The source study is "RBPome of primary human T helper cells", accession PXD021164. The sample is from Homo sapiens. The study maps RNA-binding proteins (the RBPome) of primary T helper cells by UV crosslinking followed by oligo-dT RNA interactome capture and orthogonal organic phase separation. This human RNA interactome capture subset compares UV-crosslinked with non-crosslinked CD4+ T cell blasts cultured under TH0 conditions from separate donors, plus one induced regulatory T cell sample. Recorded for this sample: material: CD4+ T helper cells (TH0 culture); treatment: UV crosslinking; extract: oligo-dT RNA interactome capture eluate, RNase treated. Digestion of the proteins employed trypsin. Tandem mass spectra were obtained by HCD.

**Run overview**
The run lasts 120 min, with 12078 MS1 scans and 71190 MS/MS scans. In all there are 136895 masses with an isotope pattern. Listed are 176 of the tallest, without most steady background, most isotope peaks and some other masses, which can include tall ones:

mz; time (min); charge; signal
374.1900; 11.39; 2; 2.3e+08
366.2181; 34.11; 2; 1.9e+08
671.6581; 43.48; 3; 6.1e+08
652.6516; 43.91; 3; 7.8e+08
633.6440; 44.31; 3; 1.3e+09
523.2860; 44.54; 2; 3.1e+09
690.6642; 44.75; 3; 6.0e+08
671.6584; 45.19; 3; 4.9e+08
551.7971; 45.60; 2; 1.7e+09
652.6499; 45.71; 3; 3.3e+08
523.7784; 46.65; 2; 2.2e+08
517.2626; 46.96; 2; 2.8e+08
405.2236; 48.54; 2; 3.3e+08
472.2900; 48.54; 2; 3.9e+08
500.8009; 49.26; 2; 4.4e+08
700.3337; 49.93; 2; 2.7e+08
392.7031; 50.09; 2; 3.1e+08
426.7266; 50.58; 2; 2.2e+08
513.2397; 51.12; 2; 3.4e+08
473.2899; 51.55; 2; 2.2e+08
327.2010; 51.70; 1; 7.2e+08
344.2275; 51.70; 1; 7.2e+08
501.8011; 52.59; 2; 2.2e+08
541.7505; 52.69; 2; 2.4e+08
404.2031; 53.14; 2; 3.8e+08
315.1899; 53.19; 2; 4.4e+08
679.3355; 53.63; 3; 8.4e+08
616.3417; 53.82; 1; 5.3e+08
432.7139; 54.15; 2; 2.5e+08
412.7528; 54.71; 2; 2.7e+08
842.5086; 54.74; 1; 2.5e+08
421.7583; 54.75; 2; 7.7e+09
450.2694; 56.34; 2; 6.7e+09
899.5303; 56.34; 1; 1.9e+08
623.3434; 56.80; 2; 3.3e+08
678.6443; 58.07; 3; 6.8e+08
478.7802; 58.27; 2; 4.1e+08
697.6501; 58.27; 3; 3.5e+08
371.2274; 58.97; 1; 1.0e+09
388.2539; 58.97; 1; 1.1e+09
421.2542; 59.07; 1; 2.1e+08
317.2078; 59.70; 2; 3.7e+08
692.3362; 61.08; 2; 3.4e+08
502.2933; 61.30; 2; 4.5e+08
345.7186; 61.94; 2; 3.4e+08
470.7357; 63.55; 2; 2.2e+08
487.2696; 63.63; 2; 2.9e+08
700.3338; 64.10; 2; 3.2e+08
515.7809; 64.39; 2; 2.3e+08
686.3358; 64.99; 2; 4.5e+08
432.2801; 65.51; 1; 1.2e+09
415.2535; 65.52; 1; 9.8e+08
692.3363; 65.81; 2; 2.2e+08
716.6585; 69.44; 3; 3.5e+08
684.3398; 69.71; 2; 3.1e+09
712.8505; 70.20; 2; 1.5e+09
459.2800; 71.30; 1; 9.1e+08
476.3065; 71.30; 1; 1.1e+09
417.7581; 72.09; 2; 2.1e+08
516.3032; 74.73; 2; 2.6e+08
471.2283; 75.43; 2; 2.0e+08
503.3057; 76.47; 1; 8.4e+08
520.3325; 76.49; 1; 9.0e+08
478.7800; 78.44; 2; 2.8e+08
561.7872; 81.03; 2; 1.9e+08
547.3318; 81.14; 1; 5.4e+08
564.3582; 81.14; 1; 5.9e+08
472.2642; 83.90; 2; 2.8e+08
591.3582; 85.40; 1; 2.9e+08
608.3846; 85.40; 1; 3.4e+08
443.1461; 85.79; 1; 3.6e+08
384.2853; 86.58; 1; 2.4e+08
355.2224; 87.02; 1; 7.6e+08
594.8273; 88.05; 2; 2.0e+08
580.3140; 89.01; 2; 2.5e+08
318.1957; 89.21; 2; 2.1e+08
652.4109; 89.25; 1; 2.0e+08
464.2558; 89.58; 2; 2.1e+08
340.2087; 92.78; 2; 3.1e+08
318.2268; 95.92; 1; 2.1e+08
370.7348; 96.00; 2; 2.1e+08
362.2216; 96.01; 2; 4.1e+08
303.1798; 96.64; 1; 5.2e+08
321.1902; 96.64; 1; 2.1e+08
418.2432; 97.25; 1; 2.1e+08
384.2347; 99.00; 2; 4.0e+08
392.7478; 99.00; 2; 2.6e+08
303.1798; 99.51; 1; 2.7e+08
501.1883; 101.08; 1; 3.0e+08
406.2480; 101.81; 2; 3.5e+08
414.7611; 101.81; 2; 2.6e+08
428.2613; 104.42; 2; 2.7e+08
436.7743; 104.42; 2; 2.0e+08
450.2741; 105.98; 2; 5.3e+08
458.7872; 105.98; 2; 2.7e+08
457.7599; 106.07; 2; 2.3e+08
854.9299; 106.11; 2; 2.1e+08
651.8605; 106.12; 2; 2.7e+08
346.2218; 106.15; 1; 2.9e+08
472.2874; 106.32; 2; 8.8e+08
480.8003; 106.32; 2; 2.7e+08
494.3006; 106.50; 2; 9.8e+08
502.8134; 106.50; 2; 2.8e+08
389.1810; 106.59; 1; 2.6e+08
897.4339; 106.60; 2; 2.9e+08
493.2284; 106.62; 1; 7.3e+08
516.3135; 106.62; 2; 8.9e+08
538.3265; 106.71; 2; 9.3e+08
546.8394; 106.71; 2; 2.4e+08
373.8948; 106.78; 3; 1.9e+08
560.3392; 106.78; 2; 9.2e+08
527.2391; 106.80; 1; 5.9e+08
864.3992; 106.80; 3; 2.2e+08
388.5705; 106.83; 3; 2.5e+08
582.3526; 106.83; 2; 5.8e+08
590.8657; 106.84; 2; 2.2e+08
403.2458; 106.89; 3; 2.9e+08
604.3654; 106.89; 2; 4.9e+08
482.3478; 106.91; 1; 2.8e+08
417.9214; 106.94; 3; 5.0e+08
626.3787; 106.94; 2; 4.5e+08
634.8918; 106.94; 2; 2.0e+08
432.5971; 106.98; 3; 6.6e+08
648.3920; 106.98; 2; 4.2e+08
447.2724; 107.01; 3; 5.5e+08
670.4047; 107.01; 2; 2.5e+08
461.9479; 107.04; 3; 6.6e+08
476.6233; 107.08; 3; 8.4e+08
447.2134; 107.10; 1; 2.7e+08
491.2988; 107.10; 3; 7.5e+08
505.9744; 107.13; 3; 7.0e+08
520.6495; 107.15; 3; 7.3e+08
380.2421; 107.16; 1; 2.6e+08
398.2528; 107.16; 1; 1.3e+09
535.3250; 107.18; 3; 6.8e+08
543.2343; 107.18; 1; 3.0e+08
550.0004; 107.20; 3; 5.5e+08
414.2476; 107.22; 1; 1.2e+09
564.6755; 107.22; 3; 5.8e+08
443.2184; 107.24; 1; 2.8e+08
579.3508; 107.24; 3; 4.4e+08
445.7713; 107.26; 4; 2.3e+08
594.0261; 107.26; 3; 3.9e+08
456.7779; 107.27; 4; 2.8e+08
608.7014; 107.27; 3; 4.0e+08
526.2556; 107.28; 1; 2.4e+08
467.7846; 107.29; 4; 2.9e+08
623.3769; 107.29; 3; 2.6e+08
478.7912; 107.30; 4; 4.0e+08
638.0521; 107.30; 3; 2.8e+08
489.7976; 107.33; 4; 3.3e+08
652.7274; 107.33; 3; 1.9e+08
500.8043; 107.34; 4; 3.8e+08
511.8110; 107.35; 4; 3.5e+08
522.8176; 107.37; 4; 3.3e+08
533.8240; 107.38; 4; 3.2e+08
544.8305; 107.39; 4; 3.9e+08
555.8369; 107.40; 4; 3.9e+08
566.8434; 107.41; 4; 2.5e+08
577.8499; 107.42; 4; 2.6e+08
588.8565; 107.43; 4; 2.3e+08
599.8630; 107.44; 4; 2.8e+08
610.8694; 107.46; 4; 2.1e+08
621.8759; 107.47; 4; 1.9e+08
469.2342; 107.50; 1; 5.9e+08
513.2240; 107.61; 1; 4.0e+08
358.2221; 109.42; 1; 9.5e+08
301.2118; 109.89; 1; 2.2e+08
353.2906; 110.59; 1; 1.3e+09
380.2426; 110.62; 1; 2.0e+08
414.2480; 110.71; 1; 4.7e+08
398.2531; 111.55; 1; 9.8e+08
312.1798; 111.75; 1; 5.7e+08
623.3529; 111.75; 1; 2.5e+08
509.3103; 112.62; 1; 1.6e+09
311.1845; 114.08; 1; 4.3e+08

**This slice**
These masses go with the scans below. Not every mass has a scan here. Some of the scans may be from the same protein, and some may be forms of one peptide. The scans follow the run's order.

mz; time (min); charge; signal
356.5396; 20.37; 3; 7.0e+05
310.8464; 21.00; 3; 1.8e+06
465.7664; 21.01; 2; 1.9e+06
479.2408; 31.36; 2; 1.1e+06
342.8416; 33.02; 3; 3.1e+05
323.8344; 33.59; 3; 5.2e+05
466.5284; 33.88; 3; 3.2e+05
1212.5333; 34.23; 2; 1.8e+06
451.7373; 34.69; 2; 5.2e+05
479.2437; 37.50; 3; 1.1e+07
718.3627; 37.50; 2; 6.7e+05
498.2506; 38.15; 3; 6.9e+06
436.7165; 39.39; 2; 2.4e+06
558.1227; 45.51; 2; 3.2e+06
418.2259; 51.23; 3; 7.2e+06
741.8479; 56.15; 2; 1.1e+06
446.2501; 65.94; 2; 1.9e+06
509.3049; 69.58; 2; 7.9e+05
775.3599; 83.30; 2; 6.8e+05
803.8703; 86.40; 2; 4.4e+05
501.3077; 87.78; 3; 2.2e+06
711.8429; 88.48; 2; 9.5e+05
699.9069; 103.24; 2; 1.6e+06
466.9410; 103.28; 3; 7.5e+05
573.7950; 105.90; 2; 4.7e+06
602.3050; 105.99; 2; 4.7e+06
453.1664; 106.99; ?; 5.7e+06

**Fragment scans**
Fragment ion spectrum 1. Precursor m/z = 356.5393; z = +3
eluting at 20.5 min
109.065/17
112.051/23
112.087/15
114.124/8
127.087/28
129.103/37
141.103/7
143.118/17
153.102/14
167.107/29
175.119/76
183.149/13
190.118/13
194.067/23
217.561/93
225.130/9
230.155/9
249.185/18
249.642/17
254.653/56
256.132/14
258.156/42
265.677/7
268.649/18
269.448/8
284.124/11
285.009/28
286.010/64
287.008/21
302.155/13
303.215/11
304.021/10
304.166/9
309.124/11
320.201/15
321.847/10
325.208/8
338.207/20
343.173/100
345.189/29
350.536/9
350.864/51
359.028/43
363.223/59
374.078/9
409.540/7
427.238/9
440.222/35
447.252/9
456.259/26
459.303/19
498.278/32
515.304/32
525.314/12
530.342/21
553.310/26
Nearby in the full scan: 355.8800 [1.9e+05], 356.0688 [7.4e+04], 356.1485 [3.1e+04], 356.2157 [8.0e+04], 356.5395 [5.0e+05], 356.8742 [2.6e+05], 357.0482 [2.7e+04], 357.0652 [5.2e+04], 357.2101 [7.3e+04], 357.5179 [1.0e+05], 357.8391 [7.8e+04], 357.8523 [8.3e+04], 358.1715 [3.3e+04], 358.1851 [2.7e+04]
Peak labels:
- 175.119: y1 +R
- 515.304: y4 +PSR
- 258.156: y4²⁺
- 363.223: y6²⁺ +PL
- 456.259: y7²⁺ +E(+57.02)
- 343.173: b2 +RE(+57.02)
- 440.222: b3 +P
- 553.310: b4 +L
- 447.252: b7²⁺ +PSR
- 498.278: y4-NH3
- 249.642: y4-NH3²⁺
- 525.314: a4
- 350.536: prec-H2O³⁺
- 350.864: prec-NH3³⁺
- 112.087: immonium R-NH3
Proposed peptides:
1. RE(+57.02)PLPSRR - 80%
2. (+57.02)-REPLPSRR - 10%
Same sequence; the site is what is uncertain.
Source protein: RNA-binding motif protein, X chromosome (RBMX, P38159) (or a close relative)

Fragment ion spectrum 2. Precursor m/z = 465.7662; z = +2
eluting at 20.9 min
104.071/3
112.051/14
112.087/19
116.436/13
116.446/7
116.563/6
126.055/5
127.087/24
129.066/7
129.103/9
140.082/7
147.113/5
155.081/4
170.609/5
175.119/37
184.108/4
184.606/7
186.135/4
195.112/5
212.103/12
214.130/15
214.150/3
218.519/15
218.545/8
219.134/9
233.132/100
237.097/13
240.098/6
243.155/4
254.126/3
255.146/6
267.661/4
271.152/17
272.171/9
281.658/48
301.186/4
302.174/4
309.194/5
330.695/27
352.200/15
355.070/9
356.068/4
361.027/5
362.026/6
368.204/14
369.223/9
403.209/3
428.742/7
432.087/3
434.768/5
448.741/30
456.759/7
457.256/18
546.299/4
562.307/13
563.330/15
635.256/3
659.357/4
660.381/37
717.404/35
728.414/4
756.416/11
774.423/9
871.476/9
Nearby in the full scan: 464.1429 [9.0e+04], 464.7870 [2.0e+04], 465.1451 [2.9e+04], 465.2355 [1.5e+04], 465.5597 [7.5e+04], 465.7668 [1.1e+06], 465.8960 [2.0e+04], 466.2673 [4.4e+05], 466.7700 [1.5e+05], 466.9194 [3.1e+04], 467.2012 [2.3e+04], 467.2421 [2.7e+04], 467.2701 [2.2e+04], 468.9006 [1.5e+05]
Peak labels:
- 175.119: y1 +R
- 272.171: y2 +P
- 369.223: y3 +P
- 563.330: y5 +PP
- 660.381: y6 +P
- 330.695: y6²⁺
- 717.404: y7 +G
- 214.130: b1 +(+57.02)-R
- 271.152: b2 +G
- 368.204: b3 +P
- 233.132: b4²⁺ +P
- 562.307: b5 +P
- 281.658: b5²⁺
- 659.357: b6 +P
- 756.416: b7 +P
- 255.146: y2-NH3
- 352.200: y3-NH3
- 546.299: y5-NH3
- 254.126: b2-NH3
- 186.135: a1
- 243.155: a2
- 728.414: a7
- 456.759: prec-H2O²⁺
- 457.256: prec-NH3²⁺
- 127.087: internal GP-CO
- 155.081: internal GP
- 195.112: internal PP
- 112.087: immonium R-NH3
Proposed peptides:
1. (+57.02)-RGPPPPPR - 85%
Source protein: RNA-binding motif protein, X chromosome (RBMX, P38159) (or a close relative)

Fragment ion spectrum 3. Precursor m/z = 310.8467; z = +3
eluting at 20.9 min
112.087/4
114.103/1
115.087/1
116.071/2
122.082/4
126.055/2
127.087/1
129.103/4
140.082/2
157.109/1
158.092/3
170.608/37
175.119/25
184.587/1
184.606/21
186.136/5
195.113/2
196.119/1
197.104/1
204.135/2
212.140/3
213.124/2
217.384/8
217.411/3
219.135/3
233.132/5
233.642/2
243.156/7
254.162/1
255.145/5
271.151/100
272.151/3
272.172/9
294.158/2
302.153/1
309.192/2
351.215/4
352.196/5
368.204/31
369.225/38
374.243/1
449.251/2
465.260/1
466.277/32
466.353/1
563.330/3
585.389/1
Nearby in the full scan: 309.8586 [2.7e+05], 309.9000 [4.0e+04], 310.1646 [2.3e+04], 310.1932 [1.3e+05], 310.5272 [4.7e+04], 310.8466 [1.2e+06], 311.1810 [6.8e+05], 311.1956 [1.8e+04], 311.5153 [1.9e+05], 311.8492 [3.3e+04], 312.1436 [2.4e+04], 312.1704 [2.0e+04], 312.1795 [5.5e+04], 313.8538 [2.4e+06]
The same neutral mass as scan 2, in a different charge state and at about the same time. Shared peaks include scan 2's b2, b3, b4²⁺, y1, y2, y3 and y5.
Peak labels:
- 175.119: y1 +R
- 272.172: y2 +P
- 369.225: y3 +P
- 466.277: y4 +P
- 233.642: y4²⁺
- 563.330: y5 +P
- 271.151: b2 +(+57.02)-RG
- 368.204: b3 +P
- 184.606: b3²⁺
- 465.260: b4 +P
- 233.132: b4²⁺
- 157.109: y1-H2O
- 158.092: y1-NH3
- 254.162: y2-H2O
- 255.145: y2-NH3
- 351.215: y3-H2O
- 352.196: y3-NH3
- 449.251: y4-NH3
- 186.136: a1
- 243.156: a2
- 195.113: internal PP
- 112.087: immonium R-NH3
Proposed peptides:
1. (+57.02)-RGPPPPPR - 70%
Source protein: RNA-binding motif protein, X chromosome (RBMX, P38159) (or a close relative), if the peptide is right

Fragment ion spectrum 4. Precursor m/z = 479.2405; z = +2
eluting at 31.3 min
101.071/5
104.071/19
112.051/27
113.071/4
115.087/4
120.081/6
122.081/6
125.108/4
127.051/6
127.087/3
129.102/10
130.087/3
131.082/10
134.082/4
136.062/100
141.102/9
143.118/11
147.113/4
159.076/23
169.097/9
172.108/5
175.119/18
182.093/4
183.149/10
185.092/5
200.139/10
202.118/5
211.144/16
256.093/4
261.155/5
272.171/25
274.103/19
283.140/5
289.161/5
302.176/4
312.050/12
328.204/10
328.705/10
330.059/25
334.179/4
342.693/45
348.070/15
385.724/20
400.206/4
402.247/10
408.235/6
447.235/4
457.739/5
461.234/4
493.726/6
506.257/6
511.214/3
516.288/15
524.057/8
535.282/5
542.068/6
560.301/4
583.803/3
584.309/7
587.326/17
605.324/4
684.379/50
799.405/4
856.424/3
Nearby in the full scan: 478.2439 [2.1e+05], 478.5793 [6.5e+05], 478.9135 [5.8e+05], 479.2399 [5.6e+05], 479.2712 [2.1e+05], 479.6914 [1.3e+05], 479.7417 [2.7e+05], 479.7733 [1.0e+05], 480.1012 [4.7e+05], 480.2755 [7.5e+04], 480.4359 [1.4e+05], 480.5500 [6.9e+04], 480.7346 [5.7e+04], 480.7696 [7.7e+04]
Peak labels:
- 175.119: y1 +R
- 289.161: y2 +N
- 402.247: y3 +L
- 516.288: y4 +N
- 587.326: y5 +A
- 684.379: y6 +P
- 342.693: y6²⁺
- 799.405: y7 +D
- 400.206: y7²⁺
- 856.424: y8 +G
- 159.076: b2 +TG
- 274.103: b3 +D
- 334.179: y6-NH3²⁺
- 256.093: b3-H2O
- 131.082: a2
- 283.140: internal PAN
Proposed peptides:
1. TGDPANLNR - 99%
Source protein: Roquin-1 (RC3H1, Q5TC82) (or a close relative)

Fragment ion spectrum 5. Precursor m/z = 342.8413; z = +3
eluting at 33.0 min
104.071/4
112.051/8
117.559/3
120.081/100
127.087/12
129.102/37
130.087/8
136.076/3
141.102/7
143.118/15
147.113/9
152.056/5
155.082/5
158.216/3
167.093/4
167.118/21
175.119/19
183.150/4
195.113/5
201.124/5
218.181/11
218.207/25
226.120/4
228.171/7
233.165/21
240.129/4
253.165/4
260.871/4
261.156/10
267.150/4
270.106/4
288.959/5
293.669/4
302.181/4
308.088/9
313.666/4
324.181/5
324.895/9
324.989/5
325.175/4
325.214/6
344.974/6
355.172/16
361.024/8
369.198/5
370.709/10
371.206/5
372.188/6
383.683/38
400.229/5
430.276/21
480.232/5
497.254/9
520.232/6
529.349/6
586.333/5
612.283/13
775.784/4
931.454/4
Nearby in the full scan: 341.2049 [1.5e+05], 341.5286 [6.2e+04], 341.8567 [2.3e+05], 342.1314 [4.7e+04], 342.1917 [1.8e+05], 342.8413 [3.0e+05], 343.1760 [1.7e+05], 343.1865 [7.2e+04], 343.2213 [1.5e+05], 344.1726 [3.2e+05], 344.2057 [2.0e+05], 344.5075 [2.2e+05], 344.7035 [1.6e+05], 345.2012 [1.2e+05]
Peak labels:
- 175.119: y1 +R
- 369.198: y2 +H(+57.02)
- 497.254: y3 +Q
- 612.283: y4 +D
- 355.172: y5²⁺ +P
- 383.683: y6²⁺ +G
- 261.156: b2 +FI
- 480.232: y3-NH3
- 233.165: a2
- 270.106: internal GPD
- 120.081: immonium F
Proposed peptides:
1. FIGPDQH(+57.02)R - 90%
Source protein: Small ribosomal subunit protein mS39 (PTCD3, Q96EY7)

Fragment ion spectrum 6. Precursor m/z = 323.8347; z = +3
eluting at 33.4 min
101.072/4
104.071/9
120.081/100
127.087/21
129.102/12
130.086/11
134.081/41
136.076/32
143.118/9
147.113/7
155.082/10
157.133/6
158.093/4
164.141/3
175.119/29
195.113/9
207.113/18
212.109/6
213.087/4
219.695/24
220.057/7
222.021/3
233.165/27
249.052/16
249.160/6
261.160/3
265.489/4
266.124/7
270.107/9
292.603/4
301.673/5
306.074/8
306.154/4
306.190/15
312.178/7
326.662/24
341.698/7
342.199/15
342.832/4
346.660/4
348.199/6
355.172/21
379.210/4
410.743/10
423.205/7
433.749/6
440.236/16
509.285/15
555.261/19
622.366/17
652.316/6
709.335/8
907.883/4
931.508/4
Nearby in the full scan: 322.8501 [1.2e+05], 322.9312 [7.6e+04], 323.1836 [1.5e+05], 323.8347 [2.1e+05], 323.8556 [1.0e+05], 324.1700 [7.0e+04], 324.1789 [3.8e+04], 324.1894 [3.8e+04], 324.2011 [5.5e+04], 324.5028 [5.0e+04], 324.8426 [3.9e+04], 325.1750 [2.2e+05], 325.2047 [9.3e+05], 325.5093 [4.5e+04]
Against scan 5, this peptide measures about 57.02 Da lighter. Shared peaks include that scan's b2 and y1. Shifted by that mass, divided by the ion's charge: that scan's y2 to 312.178, y3 to 440.236, y4 to 555.261, y5²⁺ to 326.662, y6²⁺ to 355.172.
Peak labels:
- 175.119: y1 +R
- 312.178: y2 +H
- 440.236: y3 +Q
- 555.261: y4 +D
- 652.316: y5 +P
- 326.662: y5²⁺
- 709.335: y6 +G
- 355.172: y6²⁺
- 261.160: b2 +FI
- 158.093: y1-NH3
- 423.205: y3-NH3
- 212.109: y3-NH3²⁺
- 346.660: y6-NH3²⁺
- 233.165: a2
- 127.087: internal GP-CO
- 155.082: internal GP
- 213.087: internal PD
- 266.124: internal QH
- 270.107: internal GPD
- 101.072: immonium Q
- 120.081: immonium F
Proposed peptides:
1. FIGPDQHR - 99%
Source protein: Small ribosomal subunit protein mS39 (PTCD3, Q96EY7)

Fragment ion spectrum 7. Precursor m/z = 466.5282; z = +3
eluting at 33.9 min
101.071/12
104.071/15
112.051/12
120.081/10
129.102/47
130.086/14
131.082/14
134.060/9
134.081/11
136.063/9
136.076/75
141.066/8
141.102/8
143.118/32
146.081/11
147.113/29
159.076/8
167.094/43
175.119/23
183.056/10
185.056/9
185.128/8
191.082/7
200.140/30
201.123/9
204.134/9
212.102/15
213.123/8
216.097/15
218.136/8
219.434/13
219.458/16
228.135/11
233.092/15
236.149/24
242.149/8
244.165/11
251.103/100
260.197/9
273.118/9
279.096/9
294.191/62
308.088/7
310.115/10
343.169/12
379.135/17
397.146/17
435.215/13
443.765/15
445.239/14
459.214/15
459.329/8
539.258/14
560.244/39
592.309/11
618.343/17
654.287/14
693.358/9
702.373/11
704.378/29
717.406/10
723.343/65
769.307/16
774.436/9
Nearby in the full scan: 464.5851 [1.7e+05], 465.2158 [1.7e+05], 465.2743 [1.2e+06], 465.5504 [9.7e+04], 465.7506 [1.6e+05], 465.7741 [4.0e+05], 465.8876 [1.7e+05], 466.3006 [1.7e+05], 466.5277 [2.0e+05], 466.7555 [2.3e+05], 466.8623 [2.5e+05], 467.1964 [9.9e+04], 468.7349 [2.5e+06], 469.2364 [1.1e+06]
Peak labels:
- 175.119: y1 +R
- 539.258: y5
- 723.343: y7 +PS
- 459.214: y8²⁺ +H(+57.02)
- 560.244: y10²⁺ +SD
- 279.096: b2 +DY
- 251.103: a2
- 379.135: internal SDH(+57.02)-H2O
- 397.146: internal SDH(+57.02)
- 136.076: immonium Y
Proposed peptides:
1. DYSDH(+57.02)PSGGSYR - 40%
Source protein: RNA-binding motif protein, X chromosome (RBMX, P38159) (or a close relative), if the peptide is right

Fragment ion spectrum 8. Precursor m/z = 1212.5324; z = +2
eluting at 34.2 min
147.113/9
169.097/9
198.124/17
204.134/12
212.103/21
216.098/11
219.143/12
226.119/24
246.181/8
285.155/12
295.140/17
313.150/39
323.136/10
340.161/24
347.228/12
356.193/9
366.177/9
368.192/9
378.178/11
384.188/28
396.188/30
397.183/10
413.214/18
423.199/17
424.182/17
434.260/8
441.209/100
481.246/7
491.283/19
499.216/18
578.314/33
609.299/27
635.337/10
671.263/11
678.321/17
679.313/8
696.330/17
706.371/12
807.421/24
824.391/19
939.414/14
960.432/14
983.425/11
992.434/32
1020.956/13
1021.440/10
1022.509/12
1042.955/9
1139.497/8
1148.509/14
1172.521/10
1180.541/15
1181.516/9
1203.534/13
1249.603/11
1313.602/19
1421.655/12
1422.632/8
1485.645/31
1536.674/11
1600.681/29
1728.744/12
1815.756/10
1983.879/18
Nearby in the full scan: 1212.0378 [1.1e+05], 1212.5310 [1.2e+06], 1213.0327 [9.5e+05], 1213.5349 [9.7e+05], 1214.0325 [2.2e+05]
Peak labels: no ion series assigned
Proposed peptides: no confident match

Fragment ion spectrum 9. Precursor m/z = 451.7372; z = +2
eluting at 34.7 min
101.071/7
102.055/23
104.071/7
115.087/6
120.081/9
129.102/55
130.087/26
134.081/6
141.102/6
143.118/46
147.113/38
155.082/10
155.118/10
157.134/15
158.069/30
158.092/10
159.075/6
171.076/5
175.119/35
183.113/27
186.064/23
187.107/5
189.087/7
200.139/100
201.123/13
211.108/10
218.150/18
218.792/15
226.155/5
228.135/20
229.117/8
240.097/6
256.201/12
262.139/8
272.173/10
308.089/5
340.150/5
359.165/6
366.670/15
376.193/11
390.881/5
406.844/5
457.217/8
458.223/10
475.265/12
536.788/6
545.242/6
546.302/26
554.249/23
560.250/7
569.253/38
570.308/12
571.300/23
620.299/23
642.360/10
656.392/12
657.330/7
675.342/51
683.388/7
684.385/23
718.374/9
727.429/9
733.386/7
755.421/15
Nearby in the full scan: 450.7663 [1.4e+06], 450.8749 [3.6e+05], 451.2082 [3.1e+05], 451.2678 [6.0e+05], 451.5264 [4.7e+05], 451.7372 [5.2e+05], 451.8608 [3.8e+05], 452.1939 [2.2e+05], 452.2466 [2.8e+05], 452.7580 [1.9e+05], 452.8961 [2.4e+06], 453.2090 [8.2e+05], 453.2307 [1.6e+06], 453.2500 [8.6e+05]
Peak labels:
- 175.119: y1 +R
- 376.193: y3 +SN
- 475.265: y4 +V
- 546.302: y5 +A
- 675.342: y6 +E
- 228.135: b2 +(+57.02)-GL
- 158.092: y1-NH3
- 359.165: y3-NH3
- 657.330: y6-H2O
- 200.139: a2
- 102.055: immonium E
Proposed peptides:
1. (+57.02)-GLEAVSNR - 60%
Source protein: Roquin-1 (RC3H1, Q5TC82), if the peptide is right

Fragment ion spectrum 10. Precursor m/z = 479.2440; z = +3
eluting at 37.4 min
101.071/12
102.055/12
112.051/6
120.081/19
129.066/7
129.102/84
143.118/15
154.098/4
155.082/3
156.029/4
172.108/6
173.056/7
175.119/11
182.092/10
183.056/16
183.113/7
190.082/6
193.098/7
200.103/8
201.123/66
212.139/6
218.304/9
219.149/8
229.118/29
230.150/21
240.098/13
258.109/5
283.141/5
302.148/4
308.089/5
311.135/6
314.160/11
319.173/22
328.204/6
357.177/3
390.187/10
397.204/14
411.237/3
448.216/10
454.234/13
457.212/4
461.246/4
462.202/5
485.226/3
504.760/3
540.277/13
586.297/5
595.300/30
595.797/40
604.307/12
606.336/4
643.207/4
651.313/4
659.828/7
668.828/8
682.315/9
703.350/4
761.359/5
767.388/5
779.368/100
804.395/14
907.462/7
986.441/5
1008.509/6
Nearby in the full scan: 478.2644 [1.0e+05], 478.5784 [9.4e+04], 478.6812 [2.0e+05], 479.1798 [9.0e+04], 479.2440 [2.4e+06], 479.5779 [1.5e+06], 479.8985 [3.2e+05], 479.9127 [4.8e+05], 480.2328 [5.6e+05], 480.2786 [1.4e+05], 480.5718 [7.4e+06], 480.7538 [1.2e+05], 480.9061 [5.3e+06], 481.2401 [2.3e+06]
Peak labels:
- 175.119: y1 +R
- 319.173: y3 +SG
- 448.216: y4 +E
- 682.315: y6 +SF
- 779.368: y7 +P
- 390.187: y7²⁺
- 907.462: y8 +K
- 454.234: y8²⁺
- 1008.509: y9 +T
- 504.760: y9²⁺
- 540.277: y10²⁺ +A
- 604.307: y11²⁺ +Q
- 668.828: y12²⁺ +E
- 229.118: b2 +VE
- 357.177: b3 +Q
- 302.148: y3-NH3
- 761.359: y7-H2O
- 595.300: y11-H2O²⁺
- 595.797: y11-NH3²⁺
- 659.828: y12-H2O²⁺
- 201.123: a2
- 172.108: internal QA-CO
- 200.103: internal QA
- 212.139: internal TK-H2O
- 230.150: internal TK
- 240.098: internal EQ-H2O
- 258.109: internal EQ
- 101.071: immonium Q
- 102.055: immonium E
- 120.081: immonium F
Proposed peptides:
1. VEQATKPSFESGR - 99%
Source protein: RNA-binding motif protein, X chromosome (RBMX, P38159)

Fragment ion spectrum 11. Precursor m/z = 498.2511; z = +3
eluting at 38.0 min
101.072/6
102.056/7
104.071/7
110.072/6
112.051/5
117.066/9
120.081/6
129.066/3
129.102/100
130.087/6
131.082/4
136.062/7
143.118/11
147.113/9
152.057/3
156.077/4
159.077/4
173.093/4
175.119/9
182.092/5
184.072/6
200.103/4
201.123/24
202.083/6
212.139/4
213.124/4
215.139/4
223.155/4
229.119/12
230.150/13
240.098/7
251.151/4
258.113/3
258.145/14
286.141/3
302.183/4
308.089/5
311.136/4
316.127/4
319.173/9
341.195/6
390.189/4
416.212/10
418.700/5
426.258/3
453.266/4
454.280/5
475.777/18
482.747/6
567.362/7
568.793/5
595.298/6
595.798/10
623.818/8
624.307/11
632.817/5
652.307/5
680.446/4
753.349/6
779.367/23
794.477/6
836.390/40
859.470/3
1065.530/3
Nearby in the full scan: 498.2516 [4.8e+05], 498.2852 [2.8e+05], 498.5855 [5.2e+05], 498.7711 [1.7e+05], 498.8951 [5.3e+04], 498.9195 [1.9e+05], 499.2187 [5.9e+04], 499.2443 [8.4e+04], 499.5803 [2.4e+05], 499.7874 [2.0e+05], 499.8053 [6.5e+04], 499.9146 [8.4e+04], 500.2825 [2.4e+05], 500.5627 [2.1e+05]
Relative to scan 10, the neutral mass is about 57.02 Da heavier. Shared peaks include scan 10's b2, y1 and y3. Moved by the same mass, divided by the ion's charge: scan 10's y7 to 836.390, y7²⁺ to 418.700, y8²⁺ to 482.747, y9 to 1065.530, y10²⁺ to 568.793.
Peak labels:
- 175.119: y1 +R
- 319.173: y3 +SG
- 652.307: y5 +FE(+57.02)
- 836.390: y7 +PS
- 418.700: y7²⁺
- 482.747: y8²⁺ +K
- 1065.530: y9 +T
- 568.793: y10²⁺ +A
- 632.817: y11²⁺ +Q
- 229.119: b2 +VE
- 623.818: y11-H2O²⁺
- 624.307: y11-NH3²⁺
- 201.123: a2
- 101.072: immonium Q
- 102.056: immonium E
- 120.081: immonium F
Proposed peptides:
1. VEQATKPSFE(+57.02)SGR - 75%
Source protein: RNA-binding motif protein, X chromosome (RBMX, P38159), if the peptide is right

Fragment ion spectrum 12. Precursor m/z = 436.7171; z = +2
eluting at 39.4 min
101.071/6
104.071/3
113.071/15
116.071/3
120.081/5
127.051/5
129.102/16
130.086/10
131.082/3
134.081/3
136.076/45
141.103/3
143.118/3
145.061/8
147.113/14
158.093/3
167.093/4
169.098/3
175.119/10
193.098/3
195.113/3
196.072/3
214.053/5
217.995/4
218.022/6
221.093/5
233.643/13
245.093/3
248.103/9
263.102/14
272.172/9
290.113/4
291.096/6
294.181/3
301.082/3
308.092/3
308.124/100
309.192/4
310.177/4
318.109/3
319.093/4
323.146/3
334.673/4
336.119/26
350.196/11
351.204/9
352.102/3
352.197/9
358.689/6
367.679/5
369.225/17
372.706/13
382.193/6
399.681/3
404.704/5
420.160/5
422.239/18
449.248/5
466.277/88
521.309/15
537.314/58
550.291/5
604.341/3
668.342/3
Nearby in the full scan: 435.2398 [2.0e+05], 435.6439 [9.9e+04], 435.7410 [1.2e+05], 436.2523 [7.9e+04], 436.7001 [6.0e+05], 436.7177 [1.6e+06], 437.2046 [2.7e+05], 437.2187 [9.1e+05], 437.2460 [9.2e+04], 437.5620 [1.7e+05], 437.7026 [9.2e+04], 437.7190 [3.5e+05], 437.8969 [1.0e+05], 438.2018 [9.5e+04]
Peak labels:
- 175.119: y1 +R
- 272.172: y2 +P
- 369.225: y3 +P
- 466.277: y4 +P
- 233.643: y4²⁺
- 537.314: y5 +A
- 336.119: b2 +D(+57.02)Y
- 158.093: y1-NH3
- 352.197: y3-NH3
- 449.248: y4-NH3
- 318.109: b2-H2O
- 145.061: a1
- 308.124: a2
- 141.103: internal AP-CO
- 169.098: internal AP
- 195.113: internal PP
- 136.076: immonium Y
Proposed peptides:
1. D(+57.02)YAPPPR - 35%
2. (+57.02)-DYAPPPR - 30%
Same sequence; the site is what is uncertain.
Source protein: RNA-binding motif protein, X chromosome (RBMX, P38159) (or a close relative), if the peptide is right

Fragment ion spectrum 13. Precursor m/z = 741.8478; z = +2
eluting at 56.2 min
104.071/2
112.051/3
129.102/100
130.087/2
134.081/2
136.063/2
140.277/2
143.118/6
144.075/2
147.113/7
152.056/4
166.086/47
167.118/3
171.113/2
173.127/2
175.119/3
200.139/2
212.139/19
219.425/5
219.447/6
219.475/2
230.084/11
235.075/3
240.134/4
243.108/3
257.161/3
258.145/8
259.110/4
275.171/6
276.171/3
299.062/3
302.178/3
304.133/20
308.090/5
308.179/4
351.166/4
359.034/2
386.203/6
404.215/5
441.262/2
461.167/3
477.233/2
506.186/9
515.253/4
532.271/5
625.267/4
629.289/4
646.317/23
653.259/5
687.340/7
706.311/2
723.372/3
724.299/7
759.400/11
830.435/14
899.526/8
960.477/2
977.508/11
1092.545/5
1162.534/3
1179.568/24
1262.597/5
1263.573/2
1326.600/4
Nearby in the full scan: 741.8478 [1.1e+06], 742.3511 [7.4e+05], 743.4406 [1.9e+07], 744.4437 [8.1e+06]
Peak labels:
- 147.113: y1 +K
- 275.171: y2 +Q
- 404.215: y3 +E
- 532.271: y4 +Q
- 646.317: y5 +N
- 759.400: y6 +I
- 830.435: y7 +A
- 977.508: y8 +F
- 1092.545: y9 +D
- 1179.568: y10 +S
- 1326.600: y11 +M(+15.99)
- 304.133: b2 +(+57.02)-VM(+15.99)
- 506.186: b4 +SD
- 653.259: b5 +F
- 724.299: b6 +A
- 130.087: y1-NH3
- 257.161: y2-H2O
- 258.145: y2-NH3
- 386.203: y3-H2O
- 515.253: y4-NH3
- 629.289: y5-NH3
- 960.477: y8-NH3
- 1162.534: y10-NH3
- 1262.597: y11-CH4SO
- 240.134: b2-CH4SO
- 129.102: a1
- 625.267: a5
- 235.075: internal M(+15.99)S
- 243.108: internal NQ
Proposed peptides:
1. (+57.02)-VM(+15.99)SDFAINQEQK - 90%
Source protein: Small ribosomal subunit protein mS39 (PTCD3, Q96EY7)

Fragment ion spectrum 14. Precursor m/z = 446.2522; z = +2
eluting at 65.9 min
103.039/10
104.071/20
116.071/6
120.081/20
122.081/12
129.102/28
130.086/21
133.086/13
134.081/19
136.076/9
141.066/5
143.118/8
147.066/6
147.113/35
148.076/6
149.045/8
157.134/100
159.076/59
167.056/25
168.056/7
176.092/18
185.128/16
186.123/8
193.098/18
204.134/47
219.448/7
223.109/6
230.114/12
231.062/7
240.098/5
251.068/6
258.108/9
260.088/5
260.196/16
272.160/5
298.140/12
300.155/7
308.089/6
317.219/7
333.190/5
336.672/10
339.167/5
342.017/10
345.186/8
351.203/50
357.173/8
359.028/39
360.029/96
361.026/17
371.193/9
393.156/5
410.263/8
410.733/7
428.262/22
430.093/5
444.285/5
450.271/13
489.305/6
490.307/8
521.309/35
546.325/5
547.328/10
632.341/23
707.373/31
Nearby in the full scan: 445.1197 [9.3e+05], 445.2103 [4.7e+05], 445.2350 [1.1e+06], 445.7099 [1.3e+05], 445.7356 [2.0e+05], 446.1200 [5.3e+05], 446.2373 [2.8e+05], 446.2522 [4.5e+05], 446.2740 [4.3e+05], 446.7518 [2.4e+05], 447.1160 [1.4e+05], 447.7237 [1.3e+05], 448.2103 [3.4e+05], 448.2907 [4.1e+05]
Peak labels:
- 147.113: y1 +K
- 204.134: y2 +G
- 351.203: y3 +F
- 450.271: y4 +V
- 521.309: y5 +A
- 707.373: y6 +E(+57.02)
- 410.733: y7²⁺ +L
- 185.128: b2 +AL
- 371.193: b3 +E(+57.02)
- 129.102: y1-H2O
- 130.086: y1-NH3
- 186.123: y2-H2O
- 333.190: y3-H2O
- 345.186: y6-H2O²⁺
- 157.134: a2
- 120.081: immonium F
Proposed peptides:
1. ALE(+57.02)AVFGK - 85%
Source protein: RNA-binding motif protein, X chromosome (RBMX, P38159)

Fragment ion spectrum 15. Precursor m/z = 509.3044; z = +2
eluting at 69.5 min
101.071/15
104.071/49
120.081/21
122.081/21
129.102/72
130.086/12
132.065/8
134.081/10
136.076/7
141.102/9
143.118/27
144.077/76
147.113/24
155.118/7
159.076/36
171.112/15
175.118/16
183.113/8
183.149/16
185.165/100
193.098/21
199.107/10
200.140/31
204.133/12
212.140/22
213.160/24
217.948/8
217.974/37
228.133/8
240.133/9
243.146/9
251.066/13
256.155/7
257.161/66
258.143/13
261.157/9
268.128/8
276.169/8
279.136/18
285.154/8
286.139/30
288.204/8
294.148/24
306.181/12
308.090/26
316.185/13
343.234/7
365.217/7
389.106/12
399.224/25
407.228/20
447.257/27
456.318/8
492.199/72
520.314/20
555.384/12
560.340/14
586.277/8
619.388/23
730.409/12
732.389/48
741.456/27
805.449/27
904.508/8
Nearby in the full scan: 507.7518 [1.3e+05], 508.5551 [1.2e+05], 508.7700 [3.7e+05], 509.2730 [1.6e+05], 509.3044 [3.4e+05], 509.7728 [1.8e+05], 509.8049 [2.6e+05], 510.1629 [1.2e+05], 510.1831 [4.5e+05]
Peak labels:
- 147.113: y1 +K
- 294.148: y2 +M(+15.99)
- 407.228: y3 +L
- 520.314: y4 +L
- 619.388: y5 +V
- 805.449: y6 +E(+57.02)
- 904.508: y7 +V
- 213.160: b2 +IV
- 399.224: b3 +E(+57.02)
- 129.102: y1-H2O
- 130.086: y1-NH3
- 343.234: y3-CH4SO
- 456.318: y4-CH4SO
- 555.384: y5-CH4SO
- 185.165: a2
Proposed peptides:
1. IVE(+57.02)VLLM(+15.99)K - 85%
Source protein: RNA-binding motif protein, X chromosome (RBMX, P38159) (or a close relative)

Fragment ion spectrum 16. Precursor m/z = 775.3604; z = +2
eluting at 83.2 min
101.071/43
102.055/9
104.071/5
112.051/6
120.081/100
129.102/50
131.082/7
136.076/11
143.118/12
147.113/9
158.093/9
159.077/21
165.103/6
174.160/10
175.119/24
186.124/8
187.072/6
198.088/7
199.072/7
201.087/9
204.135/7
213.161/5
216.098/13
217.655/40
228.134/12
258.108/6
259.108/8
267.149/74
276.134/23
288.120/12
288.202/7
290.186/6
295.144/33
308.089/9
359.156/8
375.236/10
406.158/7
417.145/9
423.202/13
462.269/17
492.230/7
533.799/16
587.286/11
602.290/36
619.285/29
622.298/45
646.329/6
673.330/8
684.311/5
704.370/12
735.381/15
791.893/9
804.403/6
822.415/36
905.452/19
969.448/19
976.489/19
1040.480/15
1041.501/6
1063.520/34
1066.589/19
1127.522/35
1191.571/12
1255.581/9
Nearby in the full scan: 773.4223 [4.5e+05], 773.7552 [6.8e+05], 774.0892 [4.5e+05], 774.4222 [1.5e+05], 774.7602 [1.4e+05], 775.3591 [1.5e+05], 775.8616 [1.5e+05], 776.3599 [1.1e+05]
Peak labels:
- 175.119: y1 +R
- 288.202: y2 +L
- 375.236: y3 +S
- 462.269: y4 +S
- 622.298: y5 +C(+57.02)
- 735.381: y6 +I
- 822.415: y7 +S
- 969.448: y8 +M(+15.99)
- 1040.480: y9 +A
- 1127.522: y10 +S
- 1255.581: y11 +Q
- 295.144: b2 +FF
- 423.202: b3 +Q
- 158.093: y1-NH3
- 804.403: y7-H2O
- 905.452: y8-CH4SO
- 976.489: y9-CH4SO
- 1063.520: y10-CH4SO
- 619.285: y11-H2O²⁺
- 492.230: b4-H2O
- 267.149: a2
- 131.082: internal SA-CO
- 159.077: internal SA
- 198.088: internal QS-H2O
- 216.098: internal QS
- 276.134: internal FQ
- 101.071: immonium Q
- 120.081: immonium F
Proposed peptides:
1. FFQSAM(+15.99)SIC(+57.02)SSLR - 99%
Source protein: Small ribosomal subunit protein mS39 (PTCD3, Q96EY7)

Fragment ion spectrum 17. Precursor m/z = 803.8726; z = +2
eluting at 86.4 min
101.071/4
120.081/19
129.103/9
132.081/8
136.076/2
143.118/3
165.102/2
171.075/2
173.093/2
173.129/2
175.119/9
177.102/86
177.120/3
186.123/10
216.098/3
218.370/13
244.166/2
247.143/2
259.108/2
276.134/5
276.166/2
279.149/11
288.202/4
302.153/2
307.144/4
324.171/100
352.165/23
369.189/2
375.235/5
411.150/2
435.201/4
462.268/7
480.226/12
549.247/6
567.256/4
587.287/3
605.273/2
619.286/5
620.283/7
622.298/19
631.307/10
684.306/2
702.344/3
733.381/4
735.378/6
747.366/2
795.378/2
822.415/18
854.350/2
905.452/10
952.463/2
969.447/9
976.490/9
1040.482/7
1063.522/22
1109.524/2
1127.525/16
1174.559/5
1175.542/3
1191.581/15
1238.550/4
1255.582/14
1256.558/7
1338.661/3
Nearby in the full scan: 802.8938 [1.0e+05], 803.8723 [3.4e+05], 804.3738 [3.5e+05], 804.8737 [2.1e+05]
Relative to scan 16, the neutral mass is about 57.02 Da heavier. Shared peaks include that scan's y4, y5, y6, y7, y8, y9, y10 and y11. Moved by the same mass: that scan's b2 to 352.165, b3 to 480.226.
Peak labels:
- 175.119: y1 +R
- 288.202: y2 +L
- 375.235: y3 +S
- 462.268: y4 +S
- 622.298: y5 +C(+57.02)
- 735.378: y6 +I
- 822.415: y7 +S
- 969.447: y8 +M(+15.99)
- 1040.482: y9 +A
- 1127.525: y10 +S
- 1255.582: y11 +Q
- 352.165: b2 +(+57.02)-FF
- 480.226: b3 +Q
- 567.256: b4 +S
- 605.273: y5-NH3
- 905.452: y8-CH4SO
- 976.490: y9-CH4SO
- 1063.522: y10-CH4SO
- 1191.581: y11-CH4SO
- 1238.550: y11-NH3
- 619.286: y11-H2O²⁺
- 549.247: b4-H2O
- 620.283: b5-H2O
- 854.350: b7-H2O
- 177.102: a1
- 324.171: a2
- 216.098: internal QS
- 276.134: internal FQ
- 101.071: immonium Q
- 120.081: immonium F
Proposed peptides:
1. (+57.02)-FFQSAM(+15.99)SIC(+57.02)SSLR - 65%
Source protein: Small ribosomal subunit protein mS39 (PTCD3, Q96EY7), if the peptide is right

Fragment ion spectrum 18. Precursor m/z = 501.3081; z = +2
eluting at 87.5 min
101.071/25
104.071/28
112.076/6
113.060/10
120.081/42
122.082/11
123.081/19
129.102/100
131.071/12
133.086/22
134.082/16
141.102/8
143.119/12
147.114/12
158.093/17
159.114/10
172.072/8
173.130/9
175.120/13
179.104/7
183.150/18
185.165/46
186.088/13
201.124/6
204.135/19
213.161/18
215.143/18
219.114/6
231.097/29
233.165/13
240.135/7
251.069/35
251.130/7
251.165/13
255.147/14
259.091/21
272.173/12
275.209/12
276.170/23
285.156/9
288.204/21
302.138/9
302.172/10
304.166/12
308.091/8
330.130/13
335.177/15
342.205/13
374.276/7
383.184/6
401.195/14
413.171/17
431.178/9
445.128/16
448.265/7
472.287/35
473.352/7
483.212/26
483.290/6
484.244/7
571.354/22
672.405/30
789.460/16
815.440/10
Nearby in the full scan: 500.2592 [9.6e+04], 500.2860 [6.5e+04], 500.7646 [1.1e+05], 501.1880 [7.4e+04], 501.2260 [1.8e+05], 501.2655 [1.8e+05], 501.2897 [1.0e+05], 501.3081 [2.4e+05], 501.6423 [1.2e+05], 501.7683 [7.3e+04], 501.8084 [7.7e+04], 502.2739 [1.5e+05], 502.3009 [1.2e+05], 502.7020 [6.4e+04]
Peak labels:
- 147.114: y1 +K
- 335.177: y2 +M(+57.02)
- 448.265: y3 +L
- 789.460: y6 +EVL
- 213.161: b2 +IV
- 342.205: b3 +E
- 129.102: y1-H2O
- 185.165: a2
Proposed peptides:
1. IVEVLLM(+57.02)K - 40%
Source protein: RNA-binding motif protein, X chromosome (RBMX, P38159) (or a close relative), if the peptide is right

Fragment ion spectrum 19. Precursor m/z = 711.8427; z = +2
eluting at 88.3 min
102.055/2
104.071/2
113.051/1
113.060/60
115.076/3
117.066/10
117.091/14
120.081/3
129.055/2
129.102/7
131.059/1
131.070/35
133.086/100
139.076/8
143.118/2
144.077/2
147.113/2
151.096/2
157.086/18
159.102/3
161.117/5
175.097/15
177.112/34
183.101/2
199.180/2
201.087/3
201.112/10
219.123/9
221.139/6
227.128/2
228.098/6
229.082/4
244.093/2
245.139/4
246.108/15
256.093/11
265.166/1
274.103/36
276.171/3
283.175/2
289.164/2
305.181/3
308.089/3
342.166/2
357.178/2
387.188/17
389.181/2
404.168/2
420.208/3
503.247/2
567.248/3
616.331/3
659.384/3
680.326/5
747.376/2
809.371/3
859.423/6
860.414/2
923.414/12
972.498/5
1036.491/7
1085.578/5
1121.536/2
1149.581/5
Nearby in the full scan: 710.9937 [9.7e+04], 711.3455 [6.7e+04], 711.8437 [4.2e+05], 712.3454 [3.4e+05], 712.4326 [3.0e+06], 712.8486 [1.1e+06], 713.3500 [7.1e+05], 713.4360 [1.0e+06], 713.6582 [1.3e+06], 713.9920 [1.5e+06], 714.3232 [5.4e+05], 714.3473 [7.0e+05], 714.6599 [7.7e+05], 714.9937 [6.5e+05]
Peak labels:
- 147.113: y1 +K
- 305.181: y3 +SA
- 420.208: y4 +D
- 567.248: y5 +M(+15.99)
- 680.326: y6 +L
- 809.371: y7 +E
- 923.414: y8 +N
- 1036.491: y9 +L
- 1149.581: y10 +L
- 274.103: b2 +(+57.02)-SE
- 387.188: b3 +L
- 129.102: y1-H2O
- 503.247: y5-CH4SO
- 616.331: y6-CH4SO
- 972.498: y9-CH4SO
- 1085.578: y10-CH4SO
- 256.093: b2-H2O
- 117.066: a1
- 246.108: a2
- 357.178: internal LNE
- 102.055: immonium E
Proposed peptides:
1. (+57.02)-SELLNELM(+15.99)DSAK - 55%
2. SE(+57.02)LLNELM(+15.99)DSAK - 15%
Same sequence; the site is what is uncertain.
Source protein: Small ribosomal subunit protein mS39 (PTCD3, Q96EY7), if the peptide is right

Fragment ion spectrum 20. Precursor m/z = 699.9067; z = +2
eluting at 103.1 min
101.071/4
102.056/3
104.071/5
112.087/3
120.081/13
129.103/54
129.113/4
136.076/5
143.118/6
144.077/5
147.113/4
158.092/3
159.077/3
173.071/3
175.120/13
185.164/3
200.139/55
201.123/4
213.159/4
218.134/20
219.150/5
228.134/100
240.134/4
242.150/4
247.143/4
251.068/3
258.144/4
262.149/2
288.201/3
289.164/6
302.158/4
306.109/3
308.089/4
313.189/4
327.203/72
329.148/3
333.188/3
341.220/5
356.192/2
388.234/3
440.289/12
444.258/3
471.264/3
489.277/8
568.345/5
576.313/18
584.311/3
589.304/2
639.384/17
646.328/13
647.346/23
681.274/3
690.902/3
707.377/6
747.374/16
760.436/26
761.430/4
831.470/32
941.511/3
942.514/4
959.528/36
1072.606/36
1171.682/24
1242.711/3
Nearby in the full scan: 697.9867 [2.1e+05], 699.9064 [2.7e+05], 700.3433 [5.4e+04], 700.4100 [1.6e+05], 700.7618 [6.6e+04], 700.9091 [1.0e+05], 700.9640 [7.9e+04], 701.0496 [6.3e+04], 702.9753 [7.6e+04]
Peak labels:
- 175.120: y1 +R
- 289.164: y2 +N
- 388.234: y3 +V
- 489.277: y4 +T
- 576.313: y5 +S
- 647.346: y6 +A
- 760.436: y7 +L
- 831.470: y8 +A
- 959.528: y9 +Q
- 1072.606: y10 +L
- 1171.682: y11 +V
- 1242.711: y12 +A
- 228.134: b2 +(+57.02)-VA
- 327.203: b3 +V
- 440.289: b4 +L
- 568.345: b5 +Q
- 639.384: b6 +A
- 158.092: y1-NH3
- 471.264: y4-H2O
- 941.511: y9-H2O
- 942.514: y9-NH3
- 129.103: a1
- 200.139: a2
- 690.902: prec-H2O²⁺
- 159.077: internal AS
- 185.164: internal VL-CO
- 201.123: internal TV
- 213.159: internal VL
- 242.150: internal LQ
- 313.189: internal LQA
- 341.220: internal VLQ
- 101.071: immonium Q
- 112.087: immonium R-NH3
- 129.113: immonium R
Proposed peptides:
1. (+57.02)-VAVLQALASTVNR - 85%
Source protein: Small ribosomal subunit protein mS39 (PTCD3, Q96EY7)

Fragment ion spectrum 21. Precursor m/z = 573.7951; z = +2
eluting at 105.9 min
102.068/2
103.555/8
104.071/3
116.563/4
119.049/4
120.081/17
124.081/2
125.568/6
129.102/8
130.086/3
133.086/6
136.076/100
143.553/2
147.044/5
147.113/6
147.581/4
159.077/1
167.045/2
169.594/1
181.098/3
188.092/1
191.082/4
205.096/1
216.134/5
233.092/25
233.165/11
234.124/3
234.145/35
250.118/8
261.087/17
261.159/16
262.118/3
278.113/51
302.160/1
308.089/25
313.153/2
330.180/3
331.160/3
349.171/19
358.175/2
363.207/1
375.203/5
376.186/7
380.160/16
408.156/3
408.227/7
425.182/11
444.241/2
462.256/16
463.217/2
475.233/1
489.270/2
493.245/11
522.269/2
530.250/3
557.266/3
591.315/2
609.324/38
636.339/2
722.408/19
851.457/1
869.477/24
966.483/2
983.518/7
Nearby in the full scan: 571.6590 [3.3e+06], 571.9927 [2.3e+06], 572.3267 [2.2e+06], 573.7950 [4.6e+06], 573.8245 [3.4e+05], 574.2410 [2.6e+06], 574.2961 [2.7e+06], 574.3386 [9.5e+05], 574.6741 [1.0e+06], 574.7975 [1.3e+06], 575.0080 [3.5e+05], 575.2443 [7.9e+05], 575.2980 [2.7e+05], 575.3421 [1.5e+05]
Peak labels:
- 147.113: y1 +K
- 234.145: y2 +S
- 349.171: y3 +D
- 462.256: y4 +L
- 609.324: y5 +F
- 722.408: y6 +L
- 869.477: y7 +F
- 983.518: y8 +N
- 278.113: b2 +YN
- 425.182: b3 +F
- 129.102: y1-H2O
- 130.086: y1-NH3
- 216.134: y2-H2O
- 331.160: y3-H2O
- 444.241: y4-H2O
- 591.315: y5-H2O
- 261.087: b2-NH3
- 408.156: b3-NH3
- 250.118: a2
- 233.165: internal FL-CO
- 234.124: internal NF-CO
- 261.159: internal FL
- 262.118: internal NF
- 375.203: internal NFL
- 376.186: internal FLD
- 408.227: internal FLF
- 463.217: internal FLDS
- 489.270: internal LFLD
- 522.269: internal NFLF
- 120.081: immonium F
- 136.076: immonium Y
Proposed peptides:
1. YNFLFLDSK - 99%
Source protein: DNA dC->dU-editing enzyme APOBEC-3F (APOBEC3F, Q8IUX4)

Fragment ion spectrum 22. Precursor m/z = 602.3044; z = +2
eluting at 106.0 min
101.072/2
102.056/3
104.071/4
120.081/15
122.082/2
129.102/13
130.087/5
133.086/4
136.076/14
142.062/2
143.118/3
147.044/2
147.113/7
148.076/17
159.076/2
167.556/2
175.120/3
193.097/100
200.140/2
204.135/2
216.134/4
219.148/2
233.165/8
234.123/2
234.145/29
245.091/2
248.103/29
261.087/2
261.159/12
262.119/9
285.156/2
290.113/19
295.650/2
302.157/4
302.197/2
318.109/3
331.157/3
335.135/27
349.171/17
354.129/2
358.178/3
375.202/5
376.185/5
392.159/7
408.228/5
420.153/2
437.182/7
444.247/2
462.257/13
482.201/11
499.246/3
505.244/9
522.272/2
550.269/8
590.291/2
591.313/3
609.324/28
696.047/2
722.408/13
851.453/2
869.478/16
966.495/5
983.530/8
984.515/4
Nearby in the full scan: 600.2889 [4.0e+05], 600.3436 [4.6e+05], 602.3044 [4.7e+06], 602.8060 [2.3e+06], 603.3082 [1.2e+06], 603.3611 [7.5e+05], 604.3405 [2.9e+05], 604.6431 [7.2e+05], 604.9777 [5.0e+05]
Against scan 21, this peptide measures about 57.02 Da heavier. The peaks in common include that scan's y1, y2, y3, y4, y5, y6 and y7. Shifted by that mass: scan 21's b2 to 335.135, b3 to 482.201.
Peak labels:
- 147.113: y1 +K
- 234.145: y2 +S
- 349.171: y3 +D
- 462.257: y4 +L
- 609.324: y5 +F
- 722.408: y6 +L
- 869.478: y7 +F
- 335.135: b2 +(+57.02)-YN
- 482.201: b3 +F
- 129.102: y1-H2O
- 130.087: y1-NH3
- 216.134: y2-H2O
- 331.157: y3-H2O
- 444.247: y4-H2O
- 591.313: y5-H2O
- 966.495: y8-NH3
- 318.109: b2-NH3
- 193.097: a1
- 233.165: internal FL-CO
- 234.123: internal NF-CO
- 261.159: internal FL
- 262.119: internal NF
- 375.202: internal NFL
- 376.185: internal FLD
- 408.228: internal FLF
- 522.272: internal NFLF
- 120.081: immonium F
- 136.076: immonium Y
Proposed peptides:
1. (+57.02)-YNFLFLDSK - 70%
Source protein: DNA dC->dU-editing enzyme APOBEC-3F (APOBEC3F, Q8IUX4), if the peptide is right

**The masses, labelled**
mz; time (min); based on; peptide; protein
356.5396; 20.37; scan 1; RE(+57.02)PLPSRR (site uncertain); RBMX (or a close relative)
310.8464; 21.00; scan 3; (+57.02)-RGPPPPPR (uncertain); RBMX (or a close relative), if the peptide is right
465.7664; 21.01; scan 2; (+57.02)-RGPPPPPR; RBMX (or a close relative)
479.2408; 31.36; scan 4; TGDPANLNR; RC3H1 (or a close relative)
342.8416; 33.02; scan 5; FIGPDQH(+57.02)R; PTCD3
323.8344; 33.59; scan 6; FIGPDQHR; PTCD3
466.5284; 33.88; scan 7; DYSDH(+57.02)PSGGSYR (only a guess); RBMX (or a close relative), if the peptide is right
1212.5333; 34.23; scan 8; unassigned; -
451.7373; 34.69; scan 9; (+57.02)-GLEAVSNR (uncertain); RC3H1, if the peptide is right
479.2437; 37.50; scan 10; VEQATKPSFESGR; RBMX
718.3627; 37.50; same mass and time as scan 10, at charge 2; VEQATKPSFESGR; RBMX
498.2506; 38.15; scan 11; VEQATKPSFE(+57.02)SGR (uncertain); RBMX, if the peptide is right
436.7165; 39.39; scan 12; D(+57.02)YAPPPR (only a guess); RBMX (or a close relative), if the peptide is right
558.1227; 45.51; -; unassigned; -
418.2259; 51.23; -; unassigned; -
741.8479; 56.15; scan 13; (+57.02)-VM(+15.99)SDFAINQEQK; PTCD3
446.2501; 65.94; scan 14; ALE(+57.02)AVFGK; RBMX
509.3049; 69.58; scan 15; IVE(+57.02)VLLM(+15.99)K; RBMX (or a close relative)
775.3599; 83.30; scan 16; FFQSAM(+15.99)SIC(+57.02)SSLR; PTCD3
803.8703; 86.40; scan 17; (+57.02)-FFQSAM(+15.99)SIC(+57.02)SSLR (uncertain); PTCD3, if the peptide is right
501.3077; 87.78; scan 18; IVEVLLM(+57.02)K (only a guess); RBMX (or a close relative), if the peptide is right
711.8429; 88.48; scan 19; (+57.02)-SELLNELM(+15.99)DSAK (uncertain); PTCD3, if the peptide is right
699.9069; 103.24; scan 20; (+57.02)-VAVLQALASTVNR; PTCD3
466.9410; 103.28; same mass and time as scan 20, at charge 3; (+57.02)-VAVLQALASTVNR; PTCD3
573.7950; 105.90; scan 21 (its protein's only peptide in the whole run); YNFLFLDSK; APOBEC3F (rests on one peptide)
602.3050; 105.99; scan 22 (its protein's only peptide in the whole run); (+57.02)-YNFLFLDSK (uncertain); APOBEC3F, if the peptide is right (rests on one peptide)
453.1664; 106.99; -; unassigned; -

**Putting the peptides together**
- Scans 1, 2, 10, 14 and 15: 5 peptides of RNA-binding motif protein, X chromosome (RBMX, P38159). These scans cover residues 23-30, 34-41, 81-101 and 196-203 of its 391 residues. 3 of the peptides could also come from a close relative. Scans 3, 7, 11, 12 and 18 may belong here too.
- Scans 5, 6, 13, 16 and 20: 4 peptides of Small ribosomal subunit protein mS39 (PTCD3, Q96EY7). These scans cover residues 68-80, 415-427, 447-454 and 649-660 of its 689 residues. Scans 17 and 19 may belong here too.